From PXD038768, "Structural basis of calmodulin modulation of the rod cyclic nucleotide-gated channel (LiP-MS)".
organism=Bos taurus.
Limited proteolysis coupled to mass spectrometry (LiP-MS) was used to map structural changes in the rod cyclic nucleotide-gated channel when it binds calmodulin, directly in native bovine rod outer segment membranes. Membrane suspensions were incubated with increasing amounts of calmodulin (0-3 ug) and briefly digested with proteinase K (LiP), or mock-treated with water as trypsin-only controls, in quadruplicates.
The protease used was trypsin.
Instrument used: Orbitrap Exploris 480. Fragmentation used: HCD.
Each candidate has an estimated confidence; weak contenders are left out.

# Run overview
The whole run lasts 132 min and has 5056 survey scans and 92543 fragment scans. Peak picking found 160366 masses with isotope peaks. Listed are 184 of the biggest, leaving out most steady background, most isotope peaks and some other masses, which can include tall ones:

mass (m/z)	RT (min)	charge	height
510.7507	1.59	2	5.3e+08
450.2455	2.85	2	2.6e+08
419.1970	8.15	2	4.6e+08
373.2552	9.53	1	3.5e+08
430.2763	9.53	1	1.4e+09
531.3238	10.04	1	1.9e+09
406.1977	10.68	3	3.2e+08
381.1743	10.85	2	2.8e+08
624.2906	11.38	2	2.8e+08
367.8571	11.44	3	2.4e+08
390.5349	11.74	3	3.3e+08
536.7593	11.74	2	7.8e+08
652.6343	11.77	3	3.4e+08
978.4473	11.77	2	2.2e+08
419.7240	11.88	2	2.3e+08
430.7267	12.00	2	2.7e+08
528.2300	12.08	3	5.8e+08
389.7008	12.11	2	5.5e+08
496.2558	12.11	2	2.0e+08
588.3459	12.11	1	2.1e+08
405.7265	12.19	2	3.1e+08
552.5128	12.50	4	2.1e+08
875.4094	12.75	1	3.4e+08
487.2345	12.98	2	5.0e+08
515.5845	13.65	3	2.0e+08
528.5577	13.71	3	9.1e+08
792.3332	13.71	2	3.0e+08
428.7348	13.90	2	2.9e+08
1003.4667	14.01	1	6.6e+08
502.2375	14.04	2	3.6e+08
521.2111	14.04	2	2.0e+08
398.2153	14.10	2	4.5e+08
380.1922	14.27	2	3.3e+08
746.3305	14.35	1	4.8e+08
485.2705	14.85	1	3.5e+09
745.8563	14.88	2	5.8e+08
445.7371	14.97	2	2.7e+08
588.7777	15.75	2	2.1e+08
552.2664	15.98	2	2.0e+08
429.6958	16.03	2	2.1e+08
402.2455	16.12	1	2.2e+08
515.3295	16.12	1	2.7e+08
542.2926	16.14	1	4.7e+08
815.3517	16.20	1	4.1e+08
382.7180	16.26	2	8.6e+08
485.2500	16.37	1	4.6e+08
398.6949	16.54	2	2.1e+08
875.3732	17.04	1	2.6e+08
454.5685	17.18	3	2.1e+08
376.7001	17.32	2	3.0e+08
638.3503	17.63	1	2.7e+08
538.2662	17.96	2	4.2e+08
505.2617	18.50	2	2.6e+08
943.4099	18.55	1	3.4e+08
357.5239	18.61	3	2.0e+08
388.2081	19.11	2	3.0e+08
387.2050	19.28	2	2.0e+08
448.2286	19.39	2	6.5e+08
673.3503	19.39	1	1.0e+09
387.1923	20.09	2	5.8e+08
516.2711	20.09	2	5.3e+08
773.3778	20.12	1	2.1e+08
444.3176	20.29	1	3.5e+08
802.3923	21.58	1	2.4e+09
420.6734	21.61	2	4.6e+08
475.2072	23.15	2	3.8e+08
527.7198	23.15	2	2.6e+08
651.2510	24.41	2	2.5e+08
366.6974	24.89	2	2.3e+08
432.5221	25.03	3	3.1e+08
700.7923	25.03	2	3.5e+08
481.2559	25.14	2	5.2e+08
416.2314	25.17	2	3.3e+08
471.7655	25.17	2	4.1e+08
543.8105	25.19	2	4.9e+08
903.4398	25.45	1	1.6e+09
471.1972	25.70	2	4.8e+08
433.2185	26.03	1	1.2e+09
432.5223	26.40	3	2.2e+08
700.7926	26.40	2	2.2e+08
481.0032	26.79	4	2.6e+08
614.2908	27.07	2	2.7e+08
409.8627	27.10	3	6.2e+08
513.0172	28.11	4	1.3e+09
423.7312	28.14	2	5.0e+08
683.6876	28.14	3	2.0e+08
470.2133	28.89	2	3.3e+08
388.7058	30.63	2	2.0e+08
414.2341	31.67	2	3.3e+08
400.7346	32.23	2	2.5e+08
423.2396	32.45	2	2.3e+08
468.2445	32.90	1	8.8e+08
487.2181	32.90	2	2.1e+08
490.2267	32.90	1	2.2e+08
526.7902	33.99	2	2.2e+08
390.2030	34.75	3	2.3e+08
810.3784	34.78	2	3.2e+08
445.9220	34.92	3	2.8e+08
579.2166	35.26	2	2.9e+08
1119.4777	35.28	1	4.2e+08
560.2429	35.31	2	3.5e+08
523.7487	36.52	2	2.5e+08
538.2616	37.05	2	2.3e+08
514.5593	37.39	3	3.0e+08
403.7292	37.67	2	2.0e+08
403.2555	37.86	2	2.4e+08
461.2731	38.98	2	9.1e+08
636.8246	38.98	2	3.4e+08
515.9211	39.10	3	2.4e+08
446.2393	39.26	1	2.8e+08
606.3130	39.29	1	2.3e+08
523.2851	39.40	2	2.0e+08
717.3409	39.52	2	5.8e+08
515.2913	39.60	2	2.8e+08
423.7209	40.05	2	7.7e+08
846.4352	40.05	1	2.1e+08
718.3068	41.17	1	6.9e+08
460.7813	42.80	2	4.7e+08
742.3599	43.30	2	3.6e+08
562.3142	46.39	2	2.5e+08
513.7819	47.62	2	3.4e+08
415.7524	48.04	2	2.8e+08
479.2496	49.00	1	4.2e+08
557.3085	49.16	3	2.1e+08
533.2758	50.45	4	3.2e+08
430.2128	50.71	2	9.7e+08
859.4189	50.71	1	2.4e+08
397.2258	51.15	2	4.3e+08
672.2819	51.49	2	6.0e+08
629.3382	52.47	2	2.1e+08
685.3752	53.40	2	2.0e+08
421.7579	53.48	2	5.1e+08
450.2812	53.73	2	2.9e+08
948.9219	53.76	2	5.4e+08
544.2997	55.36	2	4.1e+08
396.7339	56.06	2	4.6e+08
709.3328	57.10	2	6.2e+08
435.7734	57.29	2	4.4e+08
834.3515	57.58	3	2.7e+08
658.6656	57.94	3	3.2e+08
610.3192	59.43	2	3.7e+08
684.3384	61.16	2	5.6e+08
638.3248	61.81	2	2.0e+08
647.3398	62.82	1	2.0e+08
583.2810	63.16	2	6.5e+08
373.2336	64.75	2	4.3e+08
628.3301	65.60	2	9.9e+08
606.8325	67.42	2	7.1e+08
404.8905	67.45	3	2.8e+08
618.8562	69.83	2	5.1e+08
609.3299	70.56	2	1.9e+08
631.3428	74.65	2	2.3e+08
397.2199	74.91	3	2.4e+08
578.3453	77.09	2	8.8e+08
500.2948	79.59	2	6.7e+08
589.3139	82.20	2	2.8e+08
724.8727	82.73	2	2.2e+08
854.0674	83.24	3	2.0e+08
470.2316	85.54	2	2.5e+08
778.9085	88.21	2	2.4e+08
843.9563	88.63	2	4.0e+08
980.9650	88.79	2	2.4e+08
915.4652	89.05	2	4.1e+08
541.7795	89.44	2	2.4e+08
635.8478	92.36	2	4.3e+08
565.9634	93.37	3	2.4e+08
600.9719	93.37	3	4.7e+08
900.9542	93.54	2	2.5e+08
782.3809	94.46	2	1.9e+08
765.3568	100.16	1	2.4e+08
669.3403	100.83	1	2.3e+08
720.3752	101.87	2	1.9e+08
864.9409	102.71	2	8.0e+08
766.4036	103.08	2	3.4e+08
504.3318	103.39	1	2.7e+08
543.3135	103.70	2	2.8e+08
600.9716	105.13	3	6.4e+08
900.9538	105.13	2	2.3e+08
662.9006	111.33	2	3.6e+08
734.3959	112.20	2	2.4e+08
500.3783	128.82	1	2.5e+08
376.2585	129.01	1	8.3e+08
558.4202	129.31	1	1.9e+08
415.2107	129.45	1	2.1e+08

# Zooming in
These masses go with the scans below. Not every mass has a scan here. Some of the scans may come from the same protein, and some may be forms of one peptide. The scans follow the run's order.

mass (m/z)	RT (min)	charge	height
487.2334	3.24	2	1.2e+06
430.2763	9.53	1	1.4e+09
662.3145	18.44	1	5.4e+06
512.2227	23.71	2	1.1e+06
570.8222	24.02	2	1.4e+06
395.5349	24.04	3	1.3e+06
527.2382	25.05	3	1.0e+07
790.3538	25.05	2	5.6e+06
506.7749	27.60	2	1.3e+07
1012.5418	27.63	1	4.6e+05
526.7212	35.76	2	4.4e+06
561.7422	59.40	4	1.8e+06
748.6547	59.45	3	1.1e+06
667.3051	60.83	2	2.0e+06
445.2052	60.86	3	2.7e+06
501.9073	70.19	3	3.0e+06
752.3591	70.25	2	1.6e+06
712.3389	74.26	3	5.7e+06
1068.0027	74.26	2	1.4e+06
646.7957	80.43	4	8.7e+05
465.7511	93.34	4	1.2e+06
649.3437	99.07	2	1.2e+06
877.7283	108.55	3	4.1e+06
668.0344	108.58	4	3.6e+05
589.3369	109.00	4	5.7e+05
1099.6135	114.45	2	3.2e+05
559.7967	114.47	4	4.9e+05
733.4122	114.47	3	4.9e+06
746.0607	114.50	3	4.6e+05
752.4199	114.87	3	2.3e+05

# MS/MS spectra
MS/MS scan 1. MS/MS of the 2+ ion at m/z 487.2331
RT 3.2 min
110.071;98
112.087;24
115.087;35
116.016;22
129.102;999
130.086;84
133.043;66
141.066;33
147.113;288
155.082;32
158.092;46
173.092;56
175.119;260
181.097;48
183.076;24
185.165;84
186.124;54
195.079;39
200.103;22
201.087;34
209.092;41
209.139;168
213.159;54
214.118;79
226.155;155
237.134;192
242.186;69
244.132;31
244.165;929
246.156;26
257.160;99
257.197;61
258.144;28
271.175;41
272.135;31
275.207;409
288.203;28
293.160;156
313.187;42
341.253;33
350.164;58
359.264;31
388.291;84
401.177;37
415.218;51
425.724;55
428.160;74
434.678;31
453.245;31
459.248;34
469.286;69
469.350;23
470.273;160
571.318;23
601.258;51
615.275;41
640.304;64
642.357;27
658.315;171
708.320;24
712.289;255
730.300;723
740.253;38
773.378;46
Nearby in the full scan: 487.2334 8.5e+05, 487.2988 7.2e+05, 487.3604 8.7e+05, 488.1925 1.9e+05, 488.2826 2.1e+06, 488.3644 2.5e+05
Leading candidate: EAEERDPK
Confidence: 98%
Matched peaks: 147.113 [y1]; 244.165 [y2]; 773.378 [y6]; 201.087 [b2]; 615.275 [b5]; 730.300 [b6]; 129.102 [y1-H2O]; 130.086 [y1-NH3]; 226.155 [y2-H2O]; 183.076 [b2-H2O]; 712.289 [b6-H2O]; 173.092 [a2]; 401.177 [ERD internal]; 112.087 [immonium R-NH3]

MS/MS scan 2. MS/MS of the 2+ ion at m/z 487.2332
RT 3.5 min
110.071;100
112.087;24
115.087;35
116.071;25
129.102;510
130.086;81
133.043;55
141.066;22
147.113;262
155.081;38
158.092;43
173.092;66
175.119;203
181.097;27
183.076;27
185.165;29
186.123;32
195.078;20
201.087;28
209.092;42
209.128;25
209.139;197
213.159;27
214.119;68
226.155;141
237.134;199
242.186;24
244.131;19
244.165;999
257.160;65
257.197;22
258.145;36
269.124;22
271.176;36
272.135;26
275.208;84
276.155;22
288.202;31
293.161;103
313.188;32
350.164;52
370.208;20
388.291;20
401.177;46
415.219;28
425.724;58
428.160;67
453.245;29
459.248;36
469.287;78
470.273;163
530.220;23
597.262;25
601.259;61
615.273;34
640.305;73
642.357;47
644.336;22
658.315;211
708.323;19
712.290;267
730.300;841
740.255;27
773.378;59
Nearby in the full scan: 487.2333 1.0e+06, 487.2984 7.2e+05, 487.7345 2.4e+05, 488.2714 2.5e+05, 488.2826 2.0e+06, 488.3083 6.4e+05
The same precursor as scan 1 and at about the same time. Shared peaks include that scan's b2, b5, b6, y1, y2 and y6.
Leading candidate: EAEERDPK
Confidence: 98%
Matched peaks: 147.113 [y1]; 244.165 [y2]; 644.336 [y5]; 773.378 [y6]; 201.087 [b2]; 615.273 [b5]; 730.300 [b6]; 129.102 [y1-H2O]; 130.086 [y1-NH3]; 226.155 [y2-H2O]; 183.076 [b2-H2O]; 597.262 [b5-H2O]; 712.290 [b6-H2O]; 173.092 [a2]; 272.135 [RD internal]; 401.177 [ERD internal]; 530.220 [EERD internal]; 112.087 [immonium R-NH3]

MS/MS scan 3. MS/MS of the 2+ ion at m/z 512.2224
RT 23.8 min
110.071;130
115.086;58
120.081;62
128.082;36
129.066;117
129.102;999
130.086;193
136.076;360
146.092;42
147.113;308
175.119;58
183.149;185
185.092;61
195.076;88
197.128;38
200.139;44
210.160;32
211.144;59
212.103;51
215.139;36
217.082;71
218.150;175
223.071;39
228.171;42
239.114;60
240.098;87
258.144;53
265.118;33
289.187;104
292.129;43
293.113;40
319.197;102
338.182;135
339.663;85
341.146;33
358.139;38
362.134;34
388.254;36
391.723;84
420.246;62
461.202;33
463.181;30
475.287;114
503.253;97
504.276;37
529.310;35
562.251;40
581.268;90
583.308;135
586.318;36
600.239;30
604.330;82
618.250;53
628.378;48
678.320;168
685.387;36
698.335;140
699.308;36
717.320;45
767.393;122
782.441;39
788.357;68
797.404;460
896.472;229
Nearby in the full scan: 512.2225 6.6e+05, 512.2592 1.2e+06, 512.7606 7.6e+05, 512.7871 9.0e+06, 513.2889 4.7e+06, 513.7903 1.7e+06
Leading candidate: ETDPGADYR
Confidence: 55%
Matched peaks: 175.119 [y1]; 338.182 [y2]; 581.268 [y5]; 678.320 [y6]; 339.663 [y6++]; 136.076 [immonium Y]

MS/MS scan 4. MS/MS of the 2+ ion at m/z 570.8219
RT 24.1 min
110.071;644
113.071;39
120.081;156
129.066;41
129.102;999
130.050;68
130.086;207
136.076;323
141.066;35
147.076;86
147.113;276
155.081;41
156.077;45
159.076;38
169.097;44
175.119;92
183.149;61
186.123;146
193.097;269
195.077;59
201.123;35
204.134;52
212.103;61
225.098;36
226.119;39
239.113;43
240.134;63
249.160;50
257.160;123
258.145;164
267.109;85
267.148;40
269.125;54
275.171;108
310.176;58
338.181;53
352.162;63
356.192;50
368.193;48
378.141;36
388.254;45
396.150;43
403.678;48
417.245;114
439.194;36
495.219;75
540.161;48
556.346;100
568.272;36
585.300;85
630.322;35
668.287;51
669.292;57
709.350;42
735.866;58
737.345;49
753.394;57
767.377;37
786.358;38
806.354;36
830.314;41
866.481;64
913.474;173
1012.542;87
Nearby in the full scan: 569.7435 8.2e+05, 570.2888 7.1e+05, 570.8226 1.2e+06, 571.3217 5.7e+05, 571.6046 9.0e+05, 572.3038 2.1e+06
Leading candidate: KVGDANPALQK
Confidence: 99%
Matched peaks: 147.113 [y1]; 275.171 [y2]; 388.254 [y3]; 556.346 [y5]; 913.474 [y9]; 1012.542 [y10]; 585.300 [b6]; 753.394 [b8]; 866.481 [b9]; 129.102 [y1-H2O]; 130.086 [y1-NH3]; 257.160 [y2-H2O]; 258.145 [y2-NH3]; 568.272 [b6-NH3]; 368.193 [b8-H2O++]

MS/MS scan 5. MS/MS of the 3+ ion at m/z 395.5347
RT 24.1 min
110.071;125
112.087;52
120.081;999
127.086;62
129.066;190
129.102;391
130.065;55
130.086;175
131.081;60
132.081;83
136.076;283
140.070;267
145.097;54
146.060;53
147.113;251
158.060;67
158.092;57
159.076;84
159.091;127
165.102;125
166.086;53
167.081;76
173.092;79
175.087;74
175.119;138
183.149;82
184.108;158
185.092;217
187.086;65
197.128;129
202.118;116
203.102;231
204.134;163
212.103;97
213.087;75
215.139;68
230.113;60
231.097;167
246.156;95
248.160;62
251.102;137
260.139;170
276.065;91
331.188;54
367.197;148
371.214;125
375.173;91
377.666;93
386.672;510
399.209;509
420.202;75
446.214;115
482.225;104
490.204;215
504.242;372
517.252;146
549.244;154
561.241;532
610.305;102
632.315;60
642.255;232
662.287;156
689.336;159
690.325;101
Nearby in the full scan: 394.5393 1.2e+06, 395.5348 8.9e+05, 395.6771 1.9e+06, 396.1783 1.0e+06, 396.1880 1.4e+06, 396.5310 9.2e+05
Leading candidate: RGGAGPGGAGGGWK
Confidence: 90%
Matched peaks: 147.113 [y1]; 632.315 [y7]; 689.336 [y8]; 399.209 [b5]; 610.305 [b8]; 129.102 [y1-H2O]; 130.086 [y1-NH3]; 371.214 [a5]; 112.087 [immonium R-NH3]; 159.091 [immonium W]

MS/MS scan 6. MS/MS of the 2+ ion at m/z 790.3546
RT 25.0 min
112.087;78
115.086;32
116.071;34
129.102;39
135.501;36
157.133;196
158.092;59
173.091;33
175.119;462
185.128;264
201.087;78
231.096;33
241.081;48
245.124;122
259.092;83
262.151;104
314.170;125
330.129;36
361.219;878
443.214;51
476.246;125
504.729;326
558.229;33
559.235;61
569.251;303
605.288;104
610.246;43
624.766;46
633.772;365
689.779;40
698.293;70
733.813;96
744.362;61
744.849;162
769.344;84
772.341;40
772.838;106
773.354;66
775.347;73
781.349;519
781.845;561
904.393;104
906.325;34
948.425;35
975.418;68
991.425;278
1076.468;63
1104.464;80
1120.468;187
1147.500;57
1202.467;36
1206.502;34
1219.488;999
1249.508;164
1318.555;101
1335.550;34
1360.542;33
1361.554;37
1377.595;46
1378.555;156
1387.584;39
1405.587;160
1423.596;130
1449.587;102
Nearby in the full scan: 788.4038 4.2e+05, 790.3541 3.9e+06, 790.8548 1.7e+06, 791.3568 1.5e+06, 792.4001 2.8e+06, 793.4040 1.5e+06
Leading candidate: LAEEESC[Carbamidomethyl]REDVSR
Confidence: 99%
Matched peaks: 175.119 [y1]; 262.151 [y2]; 361.219 [y3]; 476.246 [y4]; 605.288 [y5]; 504.729 [y8++]; 569.251 [y9++]; 633.772 [y10++]; 698.293 [y11++]; 733.813 [y12++]; 185.128 [b2]; 314.170 [b3]; 443.214 [b4]; 975.418 [b8]; 1104.464 [b9]; 1219.488 [b10]; 610.246 [b10++]; 1318.555 [b11]; 1405.587 [b12]; 158.092 [y1-NH3]; 245.124 [y2-NH3]; 744.362 [y6-NH3]; 904.393 [y7-NH3]; 991.425 [y8-NH3]; 1120.468 [y9-NH3]; 1249.508 [y10-NH3]; 624.766 [y10-H2O++]; 1378.555 [y11-NH3]; 689.779 [y11-NH3++]; 1449.587 [y12-NH3]; 1202.467 [b10-NH3]; 1387.584 [b12-H2O]; 157.133 [a2]; 1076.468 [a9]; 1377.595 [a12]; 781.349 [p-H2O++]; 781.845 [p-NH3++]; 173.091 [AE-CO internal]; 201.087 [AE internal]; 231.096 [EE-CO internal]; 241.081 [EE-H2O internal]; 259.092 [EE internal]; 330.129 [AEE internal]; 112.087 [immonium R-NH3]

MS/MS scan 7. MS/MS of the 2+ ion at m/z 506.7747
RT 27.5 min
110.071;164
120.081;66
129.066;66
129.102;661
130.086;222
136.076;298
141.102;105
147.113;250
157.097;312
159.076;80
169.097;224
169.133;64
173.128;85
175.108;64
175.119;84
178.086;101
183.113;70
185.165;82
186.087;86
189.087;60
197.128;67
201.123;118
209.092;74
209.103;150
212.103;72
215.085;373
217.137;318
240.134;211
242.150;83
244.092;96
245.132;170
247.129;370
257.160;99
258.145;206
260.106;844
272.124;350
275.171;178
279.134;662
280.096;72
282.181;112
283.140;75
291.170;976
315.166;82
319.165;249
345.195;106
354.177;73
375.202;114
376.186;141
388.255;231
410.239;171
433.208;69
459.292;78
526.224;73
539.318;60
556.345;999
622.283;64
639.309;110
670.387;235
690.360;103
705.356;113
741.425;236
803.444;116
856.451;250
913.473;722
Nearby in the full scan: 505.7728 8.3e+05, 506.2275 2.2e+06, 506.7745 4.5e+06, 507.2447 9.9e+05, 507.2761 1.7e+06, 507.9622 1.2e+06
Compared with scan 4, this peptide measures about 128.09 Da lighter. Recurring here: that scan's y1, y2, y3, y5 and y9.
Leading candidate: VGDANPALQK
Confidence: 99%
Matched peaks: 147.113 [y1]; 275.171 [y2]; 388.255 [y3]; 459.292 [y4]; 556.345 [y5]; 670.387 [y6]; 741.425 [y7]; 856.451 [y8]; 913.473 [y9]; 157.097 [b2]; 272.124 [b3]; 130.086 [y1-NH3]; 257.160 [y2-H2O]; 258.145 [y2-NH3]; 539.318 [y5-NH3]; 129.102 [a2]; 244.092 [GDA internal]; 282.181 [PAL internal]; 283.140 [ANP internal]; 354.177 [ANPA internal]; 410.239 [PALQ internal]

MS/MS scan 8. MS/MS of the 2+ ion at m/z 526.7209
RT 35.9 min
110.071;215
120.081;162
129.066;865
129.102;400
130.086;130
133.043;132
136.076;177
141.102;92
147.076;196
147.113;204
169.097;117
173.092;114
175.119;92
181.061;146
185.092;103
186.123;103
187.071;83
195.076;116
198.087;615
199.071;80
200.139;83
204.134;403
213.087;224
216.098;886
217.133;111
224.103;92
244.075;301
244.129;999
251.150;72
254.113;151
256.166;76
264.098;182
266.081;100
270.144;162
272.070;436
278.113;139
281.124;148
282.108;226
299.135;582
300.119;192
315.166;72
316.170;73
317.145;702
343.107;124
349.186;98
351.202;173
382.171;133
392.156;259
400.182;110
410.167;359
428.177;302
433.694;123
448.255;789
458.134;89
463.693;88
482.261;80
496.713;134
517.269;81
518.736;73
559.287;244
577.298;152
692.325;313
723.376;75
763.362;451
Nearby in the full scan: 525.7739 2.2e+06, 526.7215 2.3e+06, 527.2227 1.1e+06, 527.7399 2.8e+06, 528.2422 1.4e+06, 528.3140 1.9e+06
Leading candidate: EC[Carbamidomethyl]ADEPFGK
Confidence: 99%
Matched peaks: 147.113 [y1]; 204.134 [y2]; 351.202 [y3]; 448.255 [y4]; 577.298 [y5]; 692.325 [y6]; 763.362 [y7]; 129.102 [y1-H2O]; 130.086 [y1-NH3]; 186.123 [y2-H2O]; 559.287 [y5-H2O]; 272.070 [b2-H2O]; 343.107 [b3-H2O]; 458.134 [b4-H2O]; 120.081 [immonium F]; 133.043 [immonium C(cam)]

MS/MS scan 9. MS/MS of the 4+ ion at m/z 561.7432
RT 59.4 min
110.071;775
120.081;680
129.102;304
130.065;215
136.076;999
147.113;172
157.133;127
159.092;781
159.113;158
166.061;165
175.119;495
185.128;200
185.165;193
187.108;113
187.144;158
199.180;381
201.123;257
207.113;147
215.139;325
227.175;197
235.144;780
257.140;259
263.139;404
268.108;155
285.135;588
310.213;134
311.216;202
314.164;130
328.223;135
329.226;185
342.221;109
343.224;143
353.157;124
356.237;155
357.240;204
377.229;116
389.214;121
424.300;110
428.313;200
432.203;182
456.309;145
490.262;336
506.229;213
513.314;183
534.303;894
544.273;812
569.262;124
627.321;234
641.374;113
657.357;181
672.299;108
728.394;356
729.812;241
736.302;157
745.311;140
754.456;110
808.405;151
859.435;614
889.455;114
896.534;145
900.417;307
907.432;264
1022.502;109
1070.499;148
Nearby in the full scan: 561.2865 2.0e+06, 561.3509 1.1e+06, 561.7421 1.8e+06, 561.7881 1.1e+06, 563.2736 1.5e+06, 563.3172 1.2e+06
Leading candidate: FHFHWGSSDDQGSEHTVDR
Confidence: 99%
Matched peaks: 175.119 [y1]; 389.214 [y3]; 490.262 [y4]; 627.321 [y5]; 314.164 [y5++]; 900.417 [y8]; 745.311 [y14++]; 285.135 [b2]; 432.203 [b3]; 569.262 [b4]; 506.229 [y9-NH3++]; 736.302 [y14-H2O++]; 257.140 [a2]; 110.071 [immonium H]; 120.081 [immonium F]; 159.092 [immonium W]

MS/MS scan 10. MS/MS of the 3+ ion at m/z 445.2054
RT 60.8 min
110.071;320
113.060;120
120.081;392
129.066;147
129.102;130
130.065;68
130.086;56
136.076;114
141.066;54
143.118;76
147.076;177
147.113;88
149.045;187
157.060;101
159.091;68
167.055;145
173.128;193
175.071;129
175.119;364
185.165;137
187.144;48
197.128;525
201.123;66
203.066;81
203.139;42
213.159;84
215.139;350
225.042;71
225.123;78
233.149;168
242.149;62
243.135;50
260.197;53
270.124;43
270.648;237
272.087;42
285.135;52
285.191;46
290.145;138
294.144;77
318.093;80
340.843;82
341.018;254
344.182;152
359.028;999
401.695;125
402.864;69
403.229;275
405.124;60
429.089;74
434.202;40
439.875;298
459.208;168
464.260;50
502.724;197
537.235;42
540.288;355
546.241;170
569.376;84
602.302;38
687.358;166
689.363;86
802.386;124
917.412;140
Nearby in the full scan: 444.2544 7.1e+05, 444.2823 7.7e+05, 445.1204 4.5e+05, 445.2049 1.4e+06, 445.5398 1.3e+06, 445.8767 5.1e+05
Leading candidate: ELSSDDFHLDR
Confidence: 99%
Matched peaks: 175.119 [y1]; 290.145 [y2]; 403.229 [y3]; 540.288 [y4]; 270.648 [y4++]; 687.358 [y5]; 344.182 [y5++]; 802.386 [y6]; 401.695 [y6++]; 917.412 [y7]; 459.208 [y7++]; 502.724 [y8++]; 546.241 [y9++]; 243.135 [b2]; 537.235 [y9-H2O++]; 225.123 [b2-H2O]; 215.139 [a2]; 147.076 [SS-CO internal]; 157.060 [SS-H2O internal]; 173.128 [LS-CO internal]; 175.071 [SS internal]; 201.123 [LS internal]; 203.066 [SD internal]; 285.135 [FH internal]; 318.093 [SDD internal]; 405.124 [SSDD internal]; 110.071 [immonium H]; 120.081 [immonium F]

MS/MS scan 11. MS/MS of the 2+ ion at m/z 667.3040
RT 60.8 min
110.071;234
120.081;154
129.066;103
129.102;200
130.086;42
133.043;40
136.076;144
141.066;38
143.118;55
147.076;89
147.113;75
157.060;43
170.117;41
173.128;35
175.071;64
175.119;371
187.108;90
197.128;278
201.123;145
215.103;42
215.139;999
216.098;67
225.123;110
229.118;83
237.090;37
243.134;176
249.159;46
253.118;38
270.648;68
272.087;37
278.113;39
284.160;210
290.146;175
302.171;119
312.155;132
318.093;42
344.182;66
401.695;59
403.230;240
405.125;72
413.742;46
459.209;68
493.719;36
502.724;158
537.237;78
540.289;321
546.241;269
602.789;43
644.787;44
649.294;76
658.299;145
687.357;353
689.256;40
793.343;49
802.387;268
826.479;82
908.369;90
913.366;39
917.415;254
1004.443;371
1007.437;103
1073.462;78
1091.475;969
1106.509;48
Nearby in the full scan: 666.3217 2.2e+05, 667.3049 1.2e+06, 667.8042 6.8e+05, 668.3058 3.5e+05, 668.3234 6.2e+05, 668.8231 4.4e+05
Same neutral mass as scan 10, in a different charge state and at about the same time. Shared peaks include scan 10's y5, y5++, y6, y6++, y7, y7++, y8++ and y9++.
Leading candidate: ELSSDDFHLDR
Confidence: 99%
Matched peaks: 175.119 [y1]; 290.146 [y2]; 403.230 [y3]; 540.289 [y4]; 687.357 [y5]; 344.182 [y5++]; 802.387 [y6]; 401.695 [y6++]; 917.415 [y7]; 459.209 [y7++]; 1004.443 [y8]; 502.724 [y8++]; 1091.475 [y9]; 546.241 [y9++]; 243.134 [b2]; 493.719 [y8-H2O++]; 1073.462 [y9-H2O]; 537.237 [y9-H2O++]; 225.123 [b2-H2O]; 312.155 [b3-H2O]; 913.366 [b8-H2O]; 215.139 [a2]; 302.171 [a3]; 658.299 [p-H2O++]; 147.076 [SS-CO internal]; 157.060 [SS-H2O internal]; 173.128 [LS-CO internal]; 175.071 [SS internal]; 201.123 [LS internal]; 229.118 [LD internal]; 318.093 [SDD internal]; 405.125 [SSDD internal]; 110.071 [immonium H]; 120.081 [immonium F]

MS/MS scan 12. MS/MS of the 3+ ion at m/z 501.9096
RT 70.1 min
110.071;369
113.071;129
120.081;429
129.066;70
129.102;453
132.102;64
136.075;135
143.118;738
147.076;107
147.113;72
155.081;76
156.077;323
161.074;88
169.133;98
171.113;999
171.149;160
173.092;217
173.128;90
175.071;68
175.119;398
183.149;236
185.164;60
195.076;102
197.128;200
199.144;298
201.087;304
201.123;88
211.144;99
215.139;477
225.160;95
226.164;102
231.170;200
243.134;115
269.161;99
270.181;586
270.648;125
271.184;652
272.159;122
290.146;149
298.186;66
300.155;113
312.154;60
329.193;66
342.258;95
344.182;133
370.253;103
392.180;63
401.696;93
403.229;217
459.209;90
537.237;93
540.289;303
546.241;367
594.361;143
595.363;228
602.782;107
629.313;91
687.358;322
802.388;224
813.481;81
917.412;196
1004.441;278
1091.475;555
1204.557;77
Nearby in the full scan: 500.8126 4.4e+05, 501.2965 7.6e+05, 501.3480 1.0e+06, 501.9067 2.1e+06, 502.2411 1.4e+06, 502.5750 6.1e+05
Compared with scan 10, the neutral mass is about 170.11 Da heavier. Shared peaks include that scan's y4++, y5, y5++, y6, y6++, y7, y7++ and y9++.
Leading candidate: VAELSSDDFHLDR
Confidence: 99%
Matched peaks: 175.119 [y1]; 290.146 [y2]; 403.229 [y3]; 540.289 [y4]; 270.648 [y4++]; 687.358 [y5]; 344.182 [y5++]; 802.388 [y6]; 401.696 [y6++]; 917.412 [y7]; 459.209 [y7++]; 1004.441 [y8]; 1091.475 [y9]; 546.241 [y9++]; 1204.557 [y10]; 602.782 [y10++]; 171.113 [b2]; 300.155 [b3]; 537.237 [y9-H2O++]; 143.118 [a2]; 272.159 [a3]; 147.076 [SS-CO internal]; 173.092 [AE-CO internal]; 173.128 [LS-CO internal]; 175.071 [SS internal]; 201.087 [AE internal]; 201.123 [LS internal]; 215.139 [EL-CO internal]; 243.134 [EL internal]; 110.071 [immonium H]; 120.081 [immonium F]

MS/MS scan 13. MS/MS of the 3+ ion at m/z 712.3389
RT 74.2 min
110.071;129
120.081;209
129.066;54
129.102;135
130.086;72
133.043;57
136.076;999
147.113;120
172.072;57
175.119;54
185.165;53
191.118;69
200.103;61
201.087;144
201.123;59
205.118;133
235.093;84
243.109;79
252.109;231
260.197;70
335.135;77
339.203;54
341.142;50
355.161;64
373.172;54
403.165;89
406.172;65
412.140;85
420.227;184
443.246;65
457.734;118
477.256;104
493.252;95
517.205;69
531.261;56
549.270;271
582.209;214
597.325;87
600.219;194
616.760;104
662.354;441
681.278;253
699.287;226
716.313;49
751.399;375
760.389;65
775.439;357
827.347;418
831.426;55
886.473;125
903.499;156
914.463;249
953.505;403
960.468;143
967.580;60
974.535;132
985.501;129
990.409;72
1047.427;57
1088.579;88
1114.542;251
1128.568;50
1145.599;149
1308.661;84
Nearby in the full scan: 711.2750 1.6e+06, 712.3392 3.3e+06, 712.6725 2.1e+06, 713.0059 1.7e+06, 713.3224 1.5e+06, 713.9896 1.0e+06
Leading candidate: NHC[Carbamidomethyl]STVQYGNAQIIEC[Carbamidomethyl]LK
Confidence: 99%
Matched peaks: 147.113 [y1]; 260.197 [y2]; 420.227 [y3]; 549.270 [y4]; 662.354 [y5]; 775.439 [y6]; 903.499 [y7]; 974.535 [y8]; 1088.579 [y9]; 1145.599 [y10]; 1308.661 [y11]; 252.109 [b2]; 412.140 [b3]; 600.219 [b5]; 699.287 [b6]; 827.347 [b7]; 990.409 [b8]; 1047.427 [b9]; 616.760 [b11++]; 129.102 [y1-H2O]; 130.086 [y1-NH3]; 531.261 [y4-H2O]; 886.473 [y7-NH3]; 443.246 [y7-H2O++]; 1128.568 [y10-NH3]; 582.209 [b5-H2O]; 681.278 [b6-H2O]; 341.142 [b6-H2O++]; 172.072 [GN internal]; 200.103 [AQ internal]; 201.123 [TV internal]; 243.109 [GNA internal]; 335.135 [YGN internal]; 403.165 [IEC[Carbamidomethyl] internal]; 406.172 [YGNA internal]; 110.071 [immonium H]; 133.043 [immonium C(cam)]; 136.076 [immonium Y]

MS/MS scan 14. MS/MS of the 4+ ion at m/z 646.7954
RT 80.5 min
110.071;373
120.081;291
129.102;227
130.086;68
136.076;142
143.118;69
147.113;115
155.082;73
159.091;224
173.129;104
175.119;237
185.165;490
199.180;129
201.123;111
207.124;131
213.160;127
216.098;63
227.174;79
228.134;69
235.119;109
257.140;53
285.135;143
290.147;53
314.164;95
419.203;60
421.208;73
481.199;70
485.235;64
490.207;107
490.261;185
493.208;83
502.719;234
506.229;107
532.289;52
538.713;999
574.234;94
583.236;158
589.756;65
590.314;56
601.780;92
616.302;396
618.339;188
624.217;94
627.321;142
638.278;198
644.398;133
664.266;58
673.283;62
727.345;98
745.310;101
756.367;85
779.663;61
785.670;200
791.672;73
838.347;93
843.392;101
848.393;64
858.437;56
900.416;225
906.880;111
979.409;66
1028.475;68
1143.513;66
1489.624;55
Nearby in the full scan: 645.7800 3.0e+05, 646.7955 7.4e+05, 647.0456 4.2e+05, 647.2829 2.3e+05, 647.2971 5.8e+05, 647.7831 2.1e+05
Against scan 9, the neutral mass is about 340.21 Da heavier. Shared peaks include scan 9's y1, y4, y5, y5++, y8 and y14++.
Leading candidate: LVQFHFHWGSSDDQGSEHTVDR
Confidence: 99%
Matched peaks: 175.119 [y1]; 290.147 [y2]; 490.261 [y4]; 627.321 [y5]; 314.164 [y5++]; 756.367 [y6]; 843.392 [y7]; 900.416 [y8]; 1028.475 [y9]; 1143.513 [y10]; 673.283 [y12++]; 1489.624 [y14]; 745.310 [y14++]; 838.347 [y15++]; 906.880 [y16++]; 213.160 [b2]; 506.229 [y9-NH3++]; 185.165 [a2]; 110.071 [immonium H]; 120.081 [immonium F]; 159.091 [immonium W]

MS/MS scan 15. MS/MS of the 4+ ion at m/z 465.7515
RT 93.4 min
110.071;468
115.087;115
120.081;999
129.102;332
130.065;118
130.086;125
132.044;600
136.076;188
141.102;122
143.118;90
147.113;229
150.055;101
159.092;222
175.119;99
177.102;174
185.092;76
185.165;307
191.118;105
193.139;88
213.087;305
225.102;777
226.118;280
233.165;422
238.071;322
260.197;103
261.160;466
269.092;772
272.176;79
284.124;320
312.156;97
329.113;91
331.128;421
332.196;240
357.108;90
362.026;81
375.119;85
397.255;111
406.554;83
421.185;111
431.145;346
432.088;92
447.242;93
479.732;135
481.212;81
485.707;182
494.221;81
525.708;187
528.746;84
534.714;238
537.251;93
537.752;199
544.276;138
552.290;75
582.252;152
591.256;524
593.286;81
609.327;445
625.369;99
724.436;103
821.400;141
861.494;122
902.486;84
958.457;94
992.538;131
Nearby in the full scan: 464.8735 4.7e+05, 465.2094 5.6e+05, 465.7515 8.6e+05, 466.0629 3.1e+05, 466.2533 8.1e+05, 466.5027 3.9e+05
Leading candidate: IFAPDVPQMHVIDHIK
Confidence: 99%
Matched peaks: 147.113 [y1]; 260.197 [y2]; 397.255 [y3]; 625.369 [y5]; 724.436 [y6]; 861.494 [y7]; 992.538 [y8]; 609.327 [y10++]; 406.554 [y10+++]; 261.160 [b2]; 332.196 [b3]; 544.276 [b5]; 129.102 [y1-H2O]; 130.086 [y1-NH3]; 552.290 [y9-NH3++]; 233.165 [a2]; 284.124 [APD internal]; 312.156 [PDV internal]; 494.221 [PQMH internal]; 593.286 [PQMHV internal]; 110.071 [immonium H]; 120.081 [immonium F]

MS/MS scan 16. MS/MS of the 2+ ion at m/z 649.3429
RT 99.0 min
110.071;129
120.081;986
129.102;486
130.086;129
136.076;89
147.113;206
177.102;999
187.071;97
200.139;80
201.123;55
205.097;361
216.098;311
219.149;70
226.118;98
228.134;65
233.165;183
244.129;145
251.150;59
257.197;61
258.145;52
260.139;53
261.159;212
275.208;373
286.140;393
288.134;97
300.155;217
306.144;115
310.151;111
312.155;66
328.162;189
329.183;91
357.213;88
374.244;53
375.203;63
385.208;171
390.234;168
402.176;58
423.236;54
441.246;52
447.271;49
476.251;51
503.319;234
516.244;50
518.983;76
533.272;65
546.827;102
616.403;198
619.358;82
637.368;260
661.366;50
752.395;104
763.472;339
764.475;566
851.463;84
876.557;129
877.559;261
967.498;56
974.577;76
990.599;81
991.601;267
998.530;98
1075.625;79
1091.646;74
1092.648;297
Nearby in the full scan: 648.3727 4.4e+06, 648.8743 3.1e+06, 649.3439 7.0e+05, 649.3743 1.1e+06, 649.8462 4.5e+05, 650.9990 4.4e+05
Leading candidate: ADIFVDPVLHTA
Confidence: 99%
Matched peaks: 328.162 [y3]; 441.246 [y4]; 637.368 [y6]; 752.395 [y7]; 851.463 [y8]; 998.530 [y9]; 187.071 [b2]; 300.155 [b3]; 310.151 [y3-H2O]; 423.236 [y4-H2O]; 619.358 [y6-H2O]; 312.155 [VDP internal]; 447.271 [PVLH internal]; 110.071 [immonium H]; 120.081 [immonium F]

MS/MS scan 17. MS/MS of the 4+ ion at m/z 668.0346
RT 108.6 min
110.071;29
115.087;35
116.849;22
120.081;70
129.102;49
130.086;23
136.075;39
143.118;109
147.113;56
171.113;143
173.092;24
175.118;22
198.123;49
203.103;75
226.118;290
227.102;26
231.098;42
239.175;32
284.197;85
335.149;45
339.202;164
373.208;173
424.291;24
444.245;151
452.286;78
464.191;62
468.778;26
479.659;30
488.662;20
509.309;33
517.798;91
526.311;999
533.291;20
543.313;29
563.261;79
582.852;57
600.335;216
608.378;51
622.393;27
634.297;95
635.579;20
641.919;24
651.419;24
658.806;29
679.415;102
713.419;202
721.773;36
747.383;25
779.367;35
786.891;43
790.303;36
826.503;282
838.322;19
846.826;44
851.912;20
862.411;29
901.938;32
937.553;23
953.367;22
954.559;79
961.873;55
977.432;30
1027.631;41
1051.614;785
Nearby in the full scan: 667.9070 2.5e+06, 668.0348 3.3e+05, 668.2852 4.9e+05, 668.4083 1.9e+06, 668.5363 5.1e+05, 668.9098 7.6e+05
Leading candidate: TETGQELEC[Carbamidomethyl]LQDHLDDLAVEC[Carbamidomethyl]R + a calcium ion in place of two protons (+37.947 Da) (site open)
Confidence: 40%
Matched peaks: 175.118 [y1]; 335.149 [y2]; 464.191 [y3]; 563.261 [y4]; 634.297 [y5]; 747.383 [y6]; 862.411 [y7]; 977.432 [y8]; 231.098 [b2]; 790.303 [b13++]; 961.873 [b16++]; 953.367 [b16-NH3++]; 203.103 [a2]; 110.071 [immonium H]

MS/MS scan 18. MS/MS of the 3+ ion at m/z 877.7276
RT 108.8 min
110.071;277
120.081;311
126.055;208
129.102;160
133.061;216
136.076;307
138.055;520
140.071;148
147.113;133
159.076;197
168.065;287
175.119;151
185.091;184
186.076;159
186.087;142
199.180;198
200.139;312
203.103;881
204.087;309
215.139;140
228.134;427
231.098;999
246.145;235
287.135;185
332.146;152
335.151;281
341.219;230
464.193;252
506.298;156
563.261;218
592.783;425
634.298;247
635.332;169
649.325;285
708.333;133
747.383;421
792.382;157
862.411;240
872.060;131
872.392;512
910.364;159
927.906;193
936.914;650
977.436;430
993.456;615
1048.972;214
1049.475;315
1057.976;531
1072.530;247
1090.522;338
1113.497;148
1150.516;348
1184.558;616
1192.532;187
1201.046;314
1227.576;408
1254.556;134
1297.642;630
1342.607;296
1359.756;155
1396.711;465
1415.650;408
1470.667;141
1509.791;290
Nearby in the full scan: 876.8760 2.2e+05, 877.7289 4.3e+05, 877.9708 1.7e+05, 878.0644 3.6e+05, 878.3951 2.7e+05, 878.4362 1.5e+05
Leading candidate: TETGQELEC[Carbamidomethyl]LQDHLDDLAVEC[Carbamidomethyl]R
Confidence: 99%
Matched peaks: 175.119 [y1]; 335.151 [y2]; 464.193 [y3]; 563.261 [y4]; 634.298 [y5]; 747.383 [y6]; 862.411 [y7]; 977.436 [y8]; 1090.522 [y9]; 1227.576 [y10]; 1342.607 [y11]; 1470.667 [y12]; 792.382 [y13++]; 872.392 [y14++]; 936.914 [y15++]; 993.456 [y16++]; 1057.976 [y17++]; 1150.516 [y19++]; 1201.046 [y20++]; 231.098 [b2]; 332.146 [b3]; 927.906 [y15-H2O++]; 1048.972 [y17-H2O++]; 1049.475 [y17-NH3++]; 1113.497 [y18-NH3++]; 1192.532 [y20-NH3++]; 203.103 [a2]; 872.060 [p-NH3+++]; 159.076 [TG internal]; 186.087 [GQ internal]; 287.135 [TGQ internal]; 110.071 [immonium H]

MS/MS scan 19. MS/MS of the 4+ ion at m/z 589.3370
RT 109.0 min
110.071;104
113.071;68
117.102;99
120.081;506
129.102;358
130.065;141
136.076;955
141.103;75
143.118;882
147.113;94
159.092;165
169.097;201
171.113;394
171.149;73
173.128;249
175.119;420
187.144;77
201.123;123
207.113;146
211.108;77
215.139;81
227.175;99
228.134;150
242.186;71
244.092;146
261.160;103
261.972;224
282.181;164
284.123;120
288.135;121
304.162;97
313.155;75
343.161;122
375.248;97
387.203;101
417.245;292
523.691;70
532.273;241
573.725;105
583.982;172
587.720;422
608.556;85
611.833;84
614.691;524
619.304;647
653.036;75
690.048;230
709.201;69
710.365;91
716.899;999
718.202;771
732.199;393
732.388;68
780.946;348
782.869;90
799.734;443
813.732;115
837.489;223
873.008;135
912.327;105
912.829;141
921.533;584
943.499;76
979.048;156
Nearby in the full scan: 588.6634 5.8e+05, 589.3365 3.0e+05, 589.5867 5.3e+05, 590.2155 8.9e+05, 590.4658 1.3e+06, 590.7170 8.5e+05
Leading candidate: AVVQDPALKPLALVYGEATSRR
Confidence: 90%
Matched peaks: 175.119 [y1]; 611.833 [y11++]; 716.899 [y13++]; 780.946 [y14++]; 837.489 [y15++]; 873.008 [y16++]; 921.533 [y17++]; 614.691 [y17+++]; 979.048 [y18++]; 653.036 [y18+++]; 171.113 [b2]; 143.118 [a2]; 242.186 [a3]; 282.181 [PAL internal]; 284.123 [DPA internal]; 343.161 [VQD internal]; 136.076 [immonium Y]

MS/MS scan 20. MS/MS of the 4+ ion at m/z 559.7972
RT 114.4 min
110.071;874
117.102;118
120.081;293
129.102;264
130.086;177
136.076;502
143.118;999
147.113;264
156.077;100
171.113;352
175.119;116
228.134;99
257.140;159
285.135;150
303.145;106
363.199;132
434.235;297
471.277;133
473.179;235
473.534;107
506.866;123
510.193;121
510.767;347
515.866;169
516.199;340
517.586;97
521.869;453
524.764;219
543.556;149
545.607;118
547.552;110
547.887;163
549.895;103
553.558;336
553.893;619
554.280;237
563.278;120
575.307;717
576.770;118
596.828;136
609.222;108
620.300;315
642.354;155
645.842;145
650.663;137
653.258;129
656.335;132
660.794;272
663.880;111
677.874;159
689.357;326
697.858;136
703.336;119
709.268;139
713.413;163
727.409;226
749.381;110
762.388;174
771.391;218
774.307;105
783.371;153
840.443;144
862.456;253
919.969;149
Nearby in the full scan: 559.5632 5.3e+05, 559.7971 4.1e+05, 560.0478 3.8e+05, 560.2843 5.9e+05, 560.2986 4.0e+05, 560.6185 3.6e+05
Leading candidate: no peptide assigned

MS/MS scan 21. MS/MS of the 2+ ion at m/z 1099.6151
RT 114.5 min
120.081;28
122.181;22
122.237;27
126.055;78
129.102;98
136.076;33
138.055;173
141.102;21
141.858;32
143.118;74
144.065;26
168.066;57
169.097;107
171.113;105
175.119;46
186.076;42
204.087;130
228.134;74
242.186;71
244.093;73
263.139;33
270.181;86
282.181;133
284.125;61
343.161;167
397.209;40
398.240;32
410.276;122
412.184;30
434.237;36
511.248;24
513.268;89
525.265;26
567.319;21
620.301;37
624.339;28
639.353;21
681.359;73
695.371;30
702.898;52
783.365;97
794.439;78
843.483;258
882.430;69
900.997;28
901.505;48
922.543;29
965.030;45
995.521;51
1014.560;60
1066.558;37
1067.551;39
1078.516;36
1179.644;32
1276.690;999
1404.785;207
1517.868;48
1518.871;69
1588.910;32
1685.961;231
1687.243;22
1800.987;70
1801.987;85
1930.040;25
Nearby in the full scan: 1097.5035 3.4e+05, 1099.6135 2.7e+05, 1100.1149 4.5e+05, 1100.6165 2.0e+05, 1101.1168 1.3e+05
Compared with scan 19, this peptide measures about 156.10 Da lighter. The peaks in common include scan 19's b2 and y1. Shifted by that mass, divided by the ion's charge: that scan's y14++ to 702.898 (y13++ here), y17++ to 843.483 (y16++ here), y18++ to 900.997 (y17++ here).
Leading candidate: AVVQDPALKPLALVYGEATSR
Confidence: 99%
Matched peaks: 175.119 [y1]; 434.237 [y4]; 620.301 [y6]; 783.365 [y7]; 882.430 [y8]; 995.521 [y9]; 1066.558 [y10]; 1179.644 [y11]; 1276.690 [y12]; 1404.785 [y13]; 702.898 [y13++]; 1517.868 [y14]; 1588.910 [y15]; 1685.961 [y16]; 843.483 [y16++]; 1800.987 [y17]; 900.997 [y17++]; 965.030 [y18++]; 1014.560 [y19++]; 171.113 [b2]; 270.181 [b3]; 398.240 [b4]; 513.268 [b5]; 681.359 [b7]; 794.439 [b8]; 922.543 [b9]; 525.265 [y10-NH3++]; 143.118 [a2]; 242.186 [a3]; 141.102 [PA-CO internal]; 169.097 [PA internal]; 228.134 [VQ internal]; 244.093 [QD internal]; 263.139 [VY internal]; 282.181 [PAL internal]; 284.125 [DPA internal]; 343.161 [VQD internal]; 397.209 [DPAL internal]; 410.276 [PALK internal]; 412.184 [QDPA internal]; 136.076 [immonium Y]; 901.505 [y17++ iso1]; 1518.871 [y14 iso1]; 1801.987 [y17 iso1]

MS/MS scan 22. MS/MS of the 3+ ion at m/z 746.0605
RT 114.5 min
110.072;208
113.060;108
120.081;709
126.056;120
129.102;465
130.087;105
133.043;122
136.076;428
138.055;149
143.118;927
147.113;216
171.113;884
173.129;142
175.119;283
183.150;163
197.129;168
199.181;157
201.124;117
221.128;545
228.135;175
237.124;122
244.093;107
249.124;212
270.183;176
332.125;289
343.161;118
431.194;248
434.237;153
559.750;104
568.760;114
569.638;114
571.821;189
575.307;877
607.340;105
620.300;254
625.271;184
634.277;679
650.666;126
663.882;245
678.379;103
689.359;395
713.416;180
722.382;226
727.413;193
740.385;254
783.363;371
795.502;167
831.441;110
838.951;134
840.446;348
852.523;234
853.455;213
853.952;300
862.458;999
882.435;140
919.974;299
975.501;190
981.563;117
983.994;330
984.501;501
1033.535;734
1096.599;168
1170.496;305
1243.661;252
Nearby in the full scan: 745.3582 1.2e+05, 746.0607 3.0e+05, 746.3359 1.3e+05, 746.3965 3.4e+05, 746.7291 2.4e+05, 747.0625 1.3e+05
Leading candidate: AVVQDPALKPLALVYGEATSR and a calcium ion in place of two protons (+37.947 Da), position not fixed by the fragments
Confidence: 40%
Matched peaks: 175.119 [y1]; 434.237 [y4]; 620.300 [y6]; 783.363 [y7]; 882.435 [y8]; 919.974 [y17++]; 983.994 [y18++]; 1033.535 [y19++]; 689.359 [y19+++]; 722.382 [y20+++]; 171.113 [b2]; 270.183 [b3]; 727.413 [b14++]; 975.501 [y18-NH3++]; 143.118 [a2]; 740.385 [p-NH3+++]; 136.076 [immonium Y]; 984.501 [y18++ iso1]

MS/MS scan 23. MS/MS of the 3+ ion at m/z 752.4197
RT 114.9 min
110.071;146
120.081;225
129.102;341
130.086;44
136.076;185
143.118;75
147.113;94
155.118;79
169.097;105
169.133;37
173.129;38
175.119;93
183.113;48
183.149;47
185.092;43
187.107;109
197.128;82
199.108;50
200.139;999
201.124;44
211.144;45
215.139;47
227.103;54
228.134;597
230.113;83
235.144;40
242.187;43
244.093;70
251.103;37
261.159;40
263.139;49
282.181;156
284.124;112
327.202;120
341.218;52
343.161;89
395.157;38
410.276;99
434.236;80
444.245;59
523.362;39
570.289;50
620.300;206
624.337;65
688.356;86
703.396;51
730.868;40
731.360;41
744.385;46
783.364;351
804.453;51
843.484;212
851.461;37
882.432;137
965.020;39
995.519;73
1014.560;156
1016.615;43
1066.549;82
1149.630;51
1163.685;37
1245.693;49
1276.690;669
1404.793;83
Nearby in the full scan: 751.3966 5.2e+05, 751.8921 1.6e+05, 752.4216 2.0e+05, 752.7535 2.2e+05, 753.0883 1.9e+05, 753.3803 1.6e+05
Relative to scan 21, this peptide measures about 57.02 Da heavier. The peaks in common include that scan's y8, y9, y10, y12, y13, y16++, y18++ and y19++. Moved by the same mass: scan 21's b2 to 228.134, b3 to 327.202, b5 to 570.289, b8 to 851.461.
Leading candidate: [Carbamidomethyl]-AVVQDPALKPLALVYGEATSR
Confidence: 75%
Matched peaks: 175.119 [y1]; 434.236 [y4]; 620.300 [y6]; 783.364 [y7]; 882.432 [y8]; 995.519 [y9]; 1066.549 [y10]; 1276.690 [y12]; 1404.793 [y13]; 843.484 [y16++]; 965.020 [y18++]; 1014.560 [y19++]; 228.134 [b2]; 327.202 [b3]; 570.289 [b5]; 851.461 [b8]; 200.139 [a2]; 169.097 [PA internal]; 183.149 [PL-CO internal]; 211.144 [PL internal]; 235.144 [VY-CO internal]; 242.187 [LK internal]; 244.093 [QD internal]; 263.139 [VY internal]; 282.181 [PAL internal]; 284.124 [DPA internal]; 343.161 [VQD internal]; 410.276 [PALK internal]; 136.076 [immonium Y]

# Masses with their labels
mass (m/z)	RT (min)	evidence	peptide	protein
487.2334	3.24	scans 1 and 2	EAEERDPK	GLG1
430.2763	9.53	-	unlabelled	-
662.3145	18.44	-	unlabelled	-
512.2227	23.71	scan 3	ETDPGADYR (uncertain)	GLG1, if the peptide is right
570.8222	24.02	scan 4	KVGDANPALQK	CA2
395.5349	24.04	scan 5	RGGAGPGGAGGGWK	GLG1
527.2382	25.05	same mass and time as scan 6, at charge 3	LAEEESC[Carbamidomethyl]REDVSR	GLG1
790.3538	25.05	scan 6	LAEEESC[Carbamidomethyl]REDVSR	GLG1
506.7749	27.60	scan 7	VGDANPALQK	CA2
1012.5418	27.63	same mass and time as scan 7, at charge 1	VGDANPALQK	CA2
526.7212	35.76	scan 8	EC[Carbamidomethyl]ADEPFGK	GLG1
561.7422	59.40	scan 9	FHFHWGSSDDQGSEHTVDR	CA2
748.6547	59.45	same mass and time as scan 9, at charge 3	FHFHWGSSDDQGSEHTVDR	CA2
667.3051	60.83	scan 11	ELSSDDFHLDR	GLG1
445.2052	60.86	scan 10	ELSSDDFHLDR	GLG1
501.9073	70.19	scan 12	VAELSSDDFHLDR	GLG1
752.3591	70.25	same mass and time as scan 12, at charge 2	VAELSSDDFHLDR	GLG1
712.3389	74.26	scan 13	NHC[Carbamidomethyl]STVQYGNAQIIEC[Carbamidomethyl]LK	GLG1
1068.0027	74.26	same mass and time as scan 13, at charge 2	NHC[Carbamidomethyl]STVQYGNAQIIEC[Carbamidomethyl]LK	GLG1
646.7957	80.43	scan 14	LVQFHFHWGSSDDQGSEHTVDR	CA2
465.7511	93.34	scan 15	IFAPDVPQMHVIDHIK	GATD3
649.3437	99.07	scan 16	ADIFVDPVLHTA	GLG1
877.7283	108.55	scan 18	TETGQELEC[Carbamidomethyl]LQDHLDDLAVEC[Carbamidomethyl]R	GLG1
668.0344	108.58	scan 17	TETGQELEC[Carbamidomethyl]LQDHLDDLAVEC[Carbamidomethyl]R, carrying a calcium ion in place of two protons (+37.947 Da) at an undetermined site (only a guess)	GLG1, if the peptide is right
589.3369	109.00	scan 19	AVVQDPALKPLALVYGEATSRR	CA2
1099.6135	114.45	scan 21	AVVQDPALKPLALVYGEATSR	CA2
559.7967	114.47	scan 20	unlabelled	-
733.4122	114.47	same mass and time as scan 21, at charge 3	AVVQDPALKPLALVYGEATSR	CA2
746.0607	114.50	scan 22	AVVQDPALKPLALVYGEATSR plus a calcium ion in place of two protons (+37.947 Da), site not determined (only a guess)	CA2, if the peptide is right
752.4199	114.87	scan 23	[Carbamidomethyl]-AVVQDPALKPLALVYGEATSR (uncertain)	CA2, if the peptide is right

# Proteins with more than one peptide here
- Scans 1, 2, 5, 6, 8, 10, 11, 12, 13, 16 and 18: 9 peptides of Golgi apparatus protein 1 (GLG1, A0AAA9SE43). These scans cover residues 104-130, 223-231, 311-318, 332-344, 685-706, 866-883 and 1093-1104 of its 1213 residues. Scans 3 and 17 may belong here too.
- Scans 4, 7, 9, 14, 19 and 21: 6 peptides of Carbonic anhydrase 2 (CA2, P00921). These scans cover residues 37-58, 90-111 and 148-158 of its 260 residues. Scans 22 and 23 may belong here too.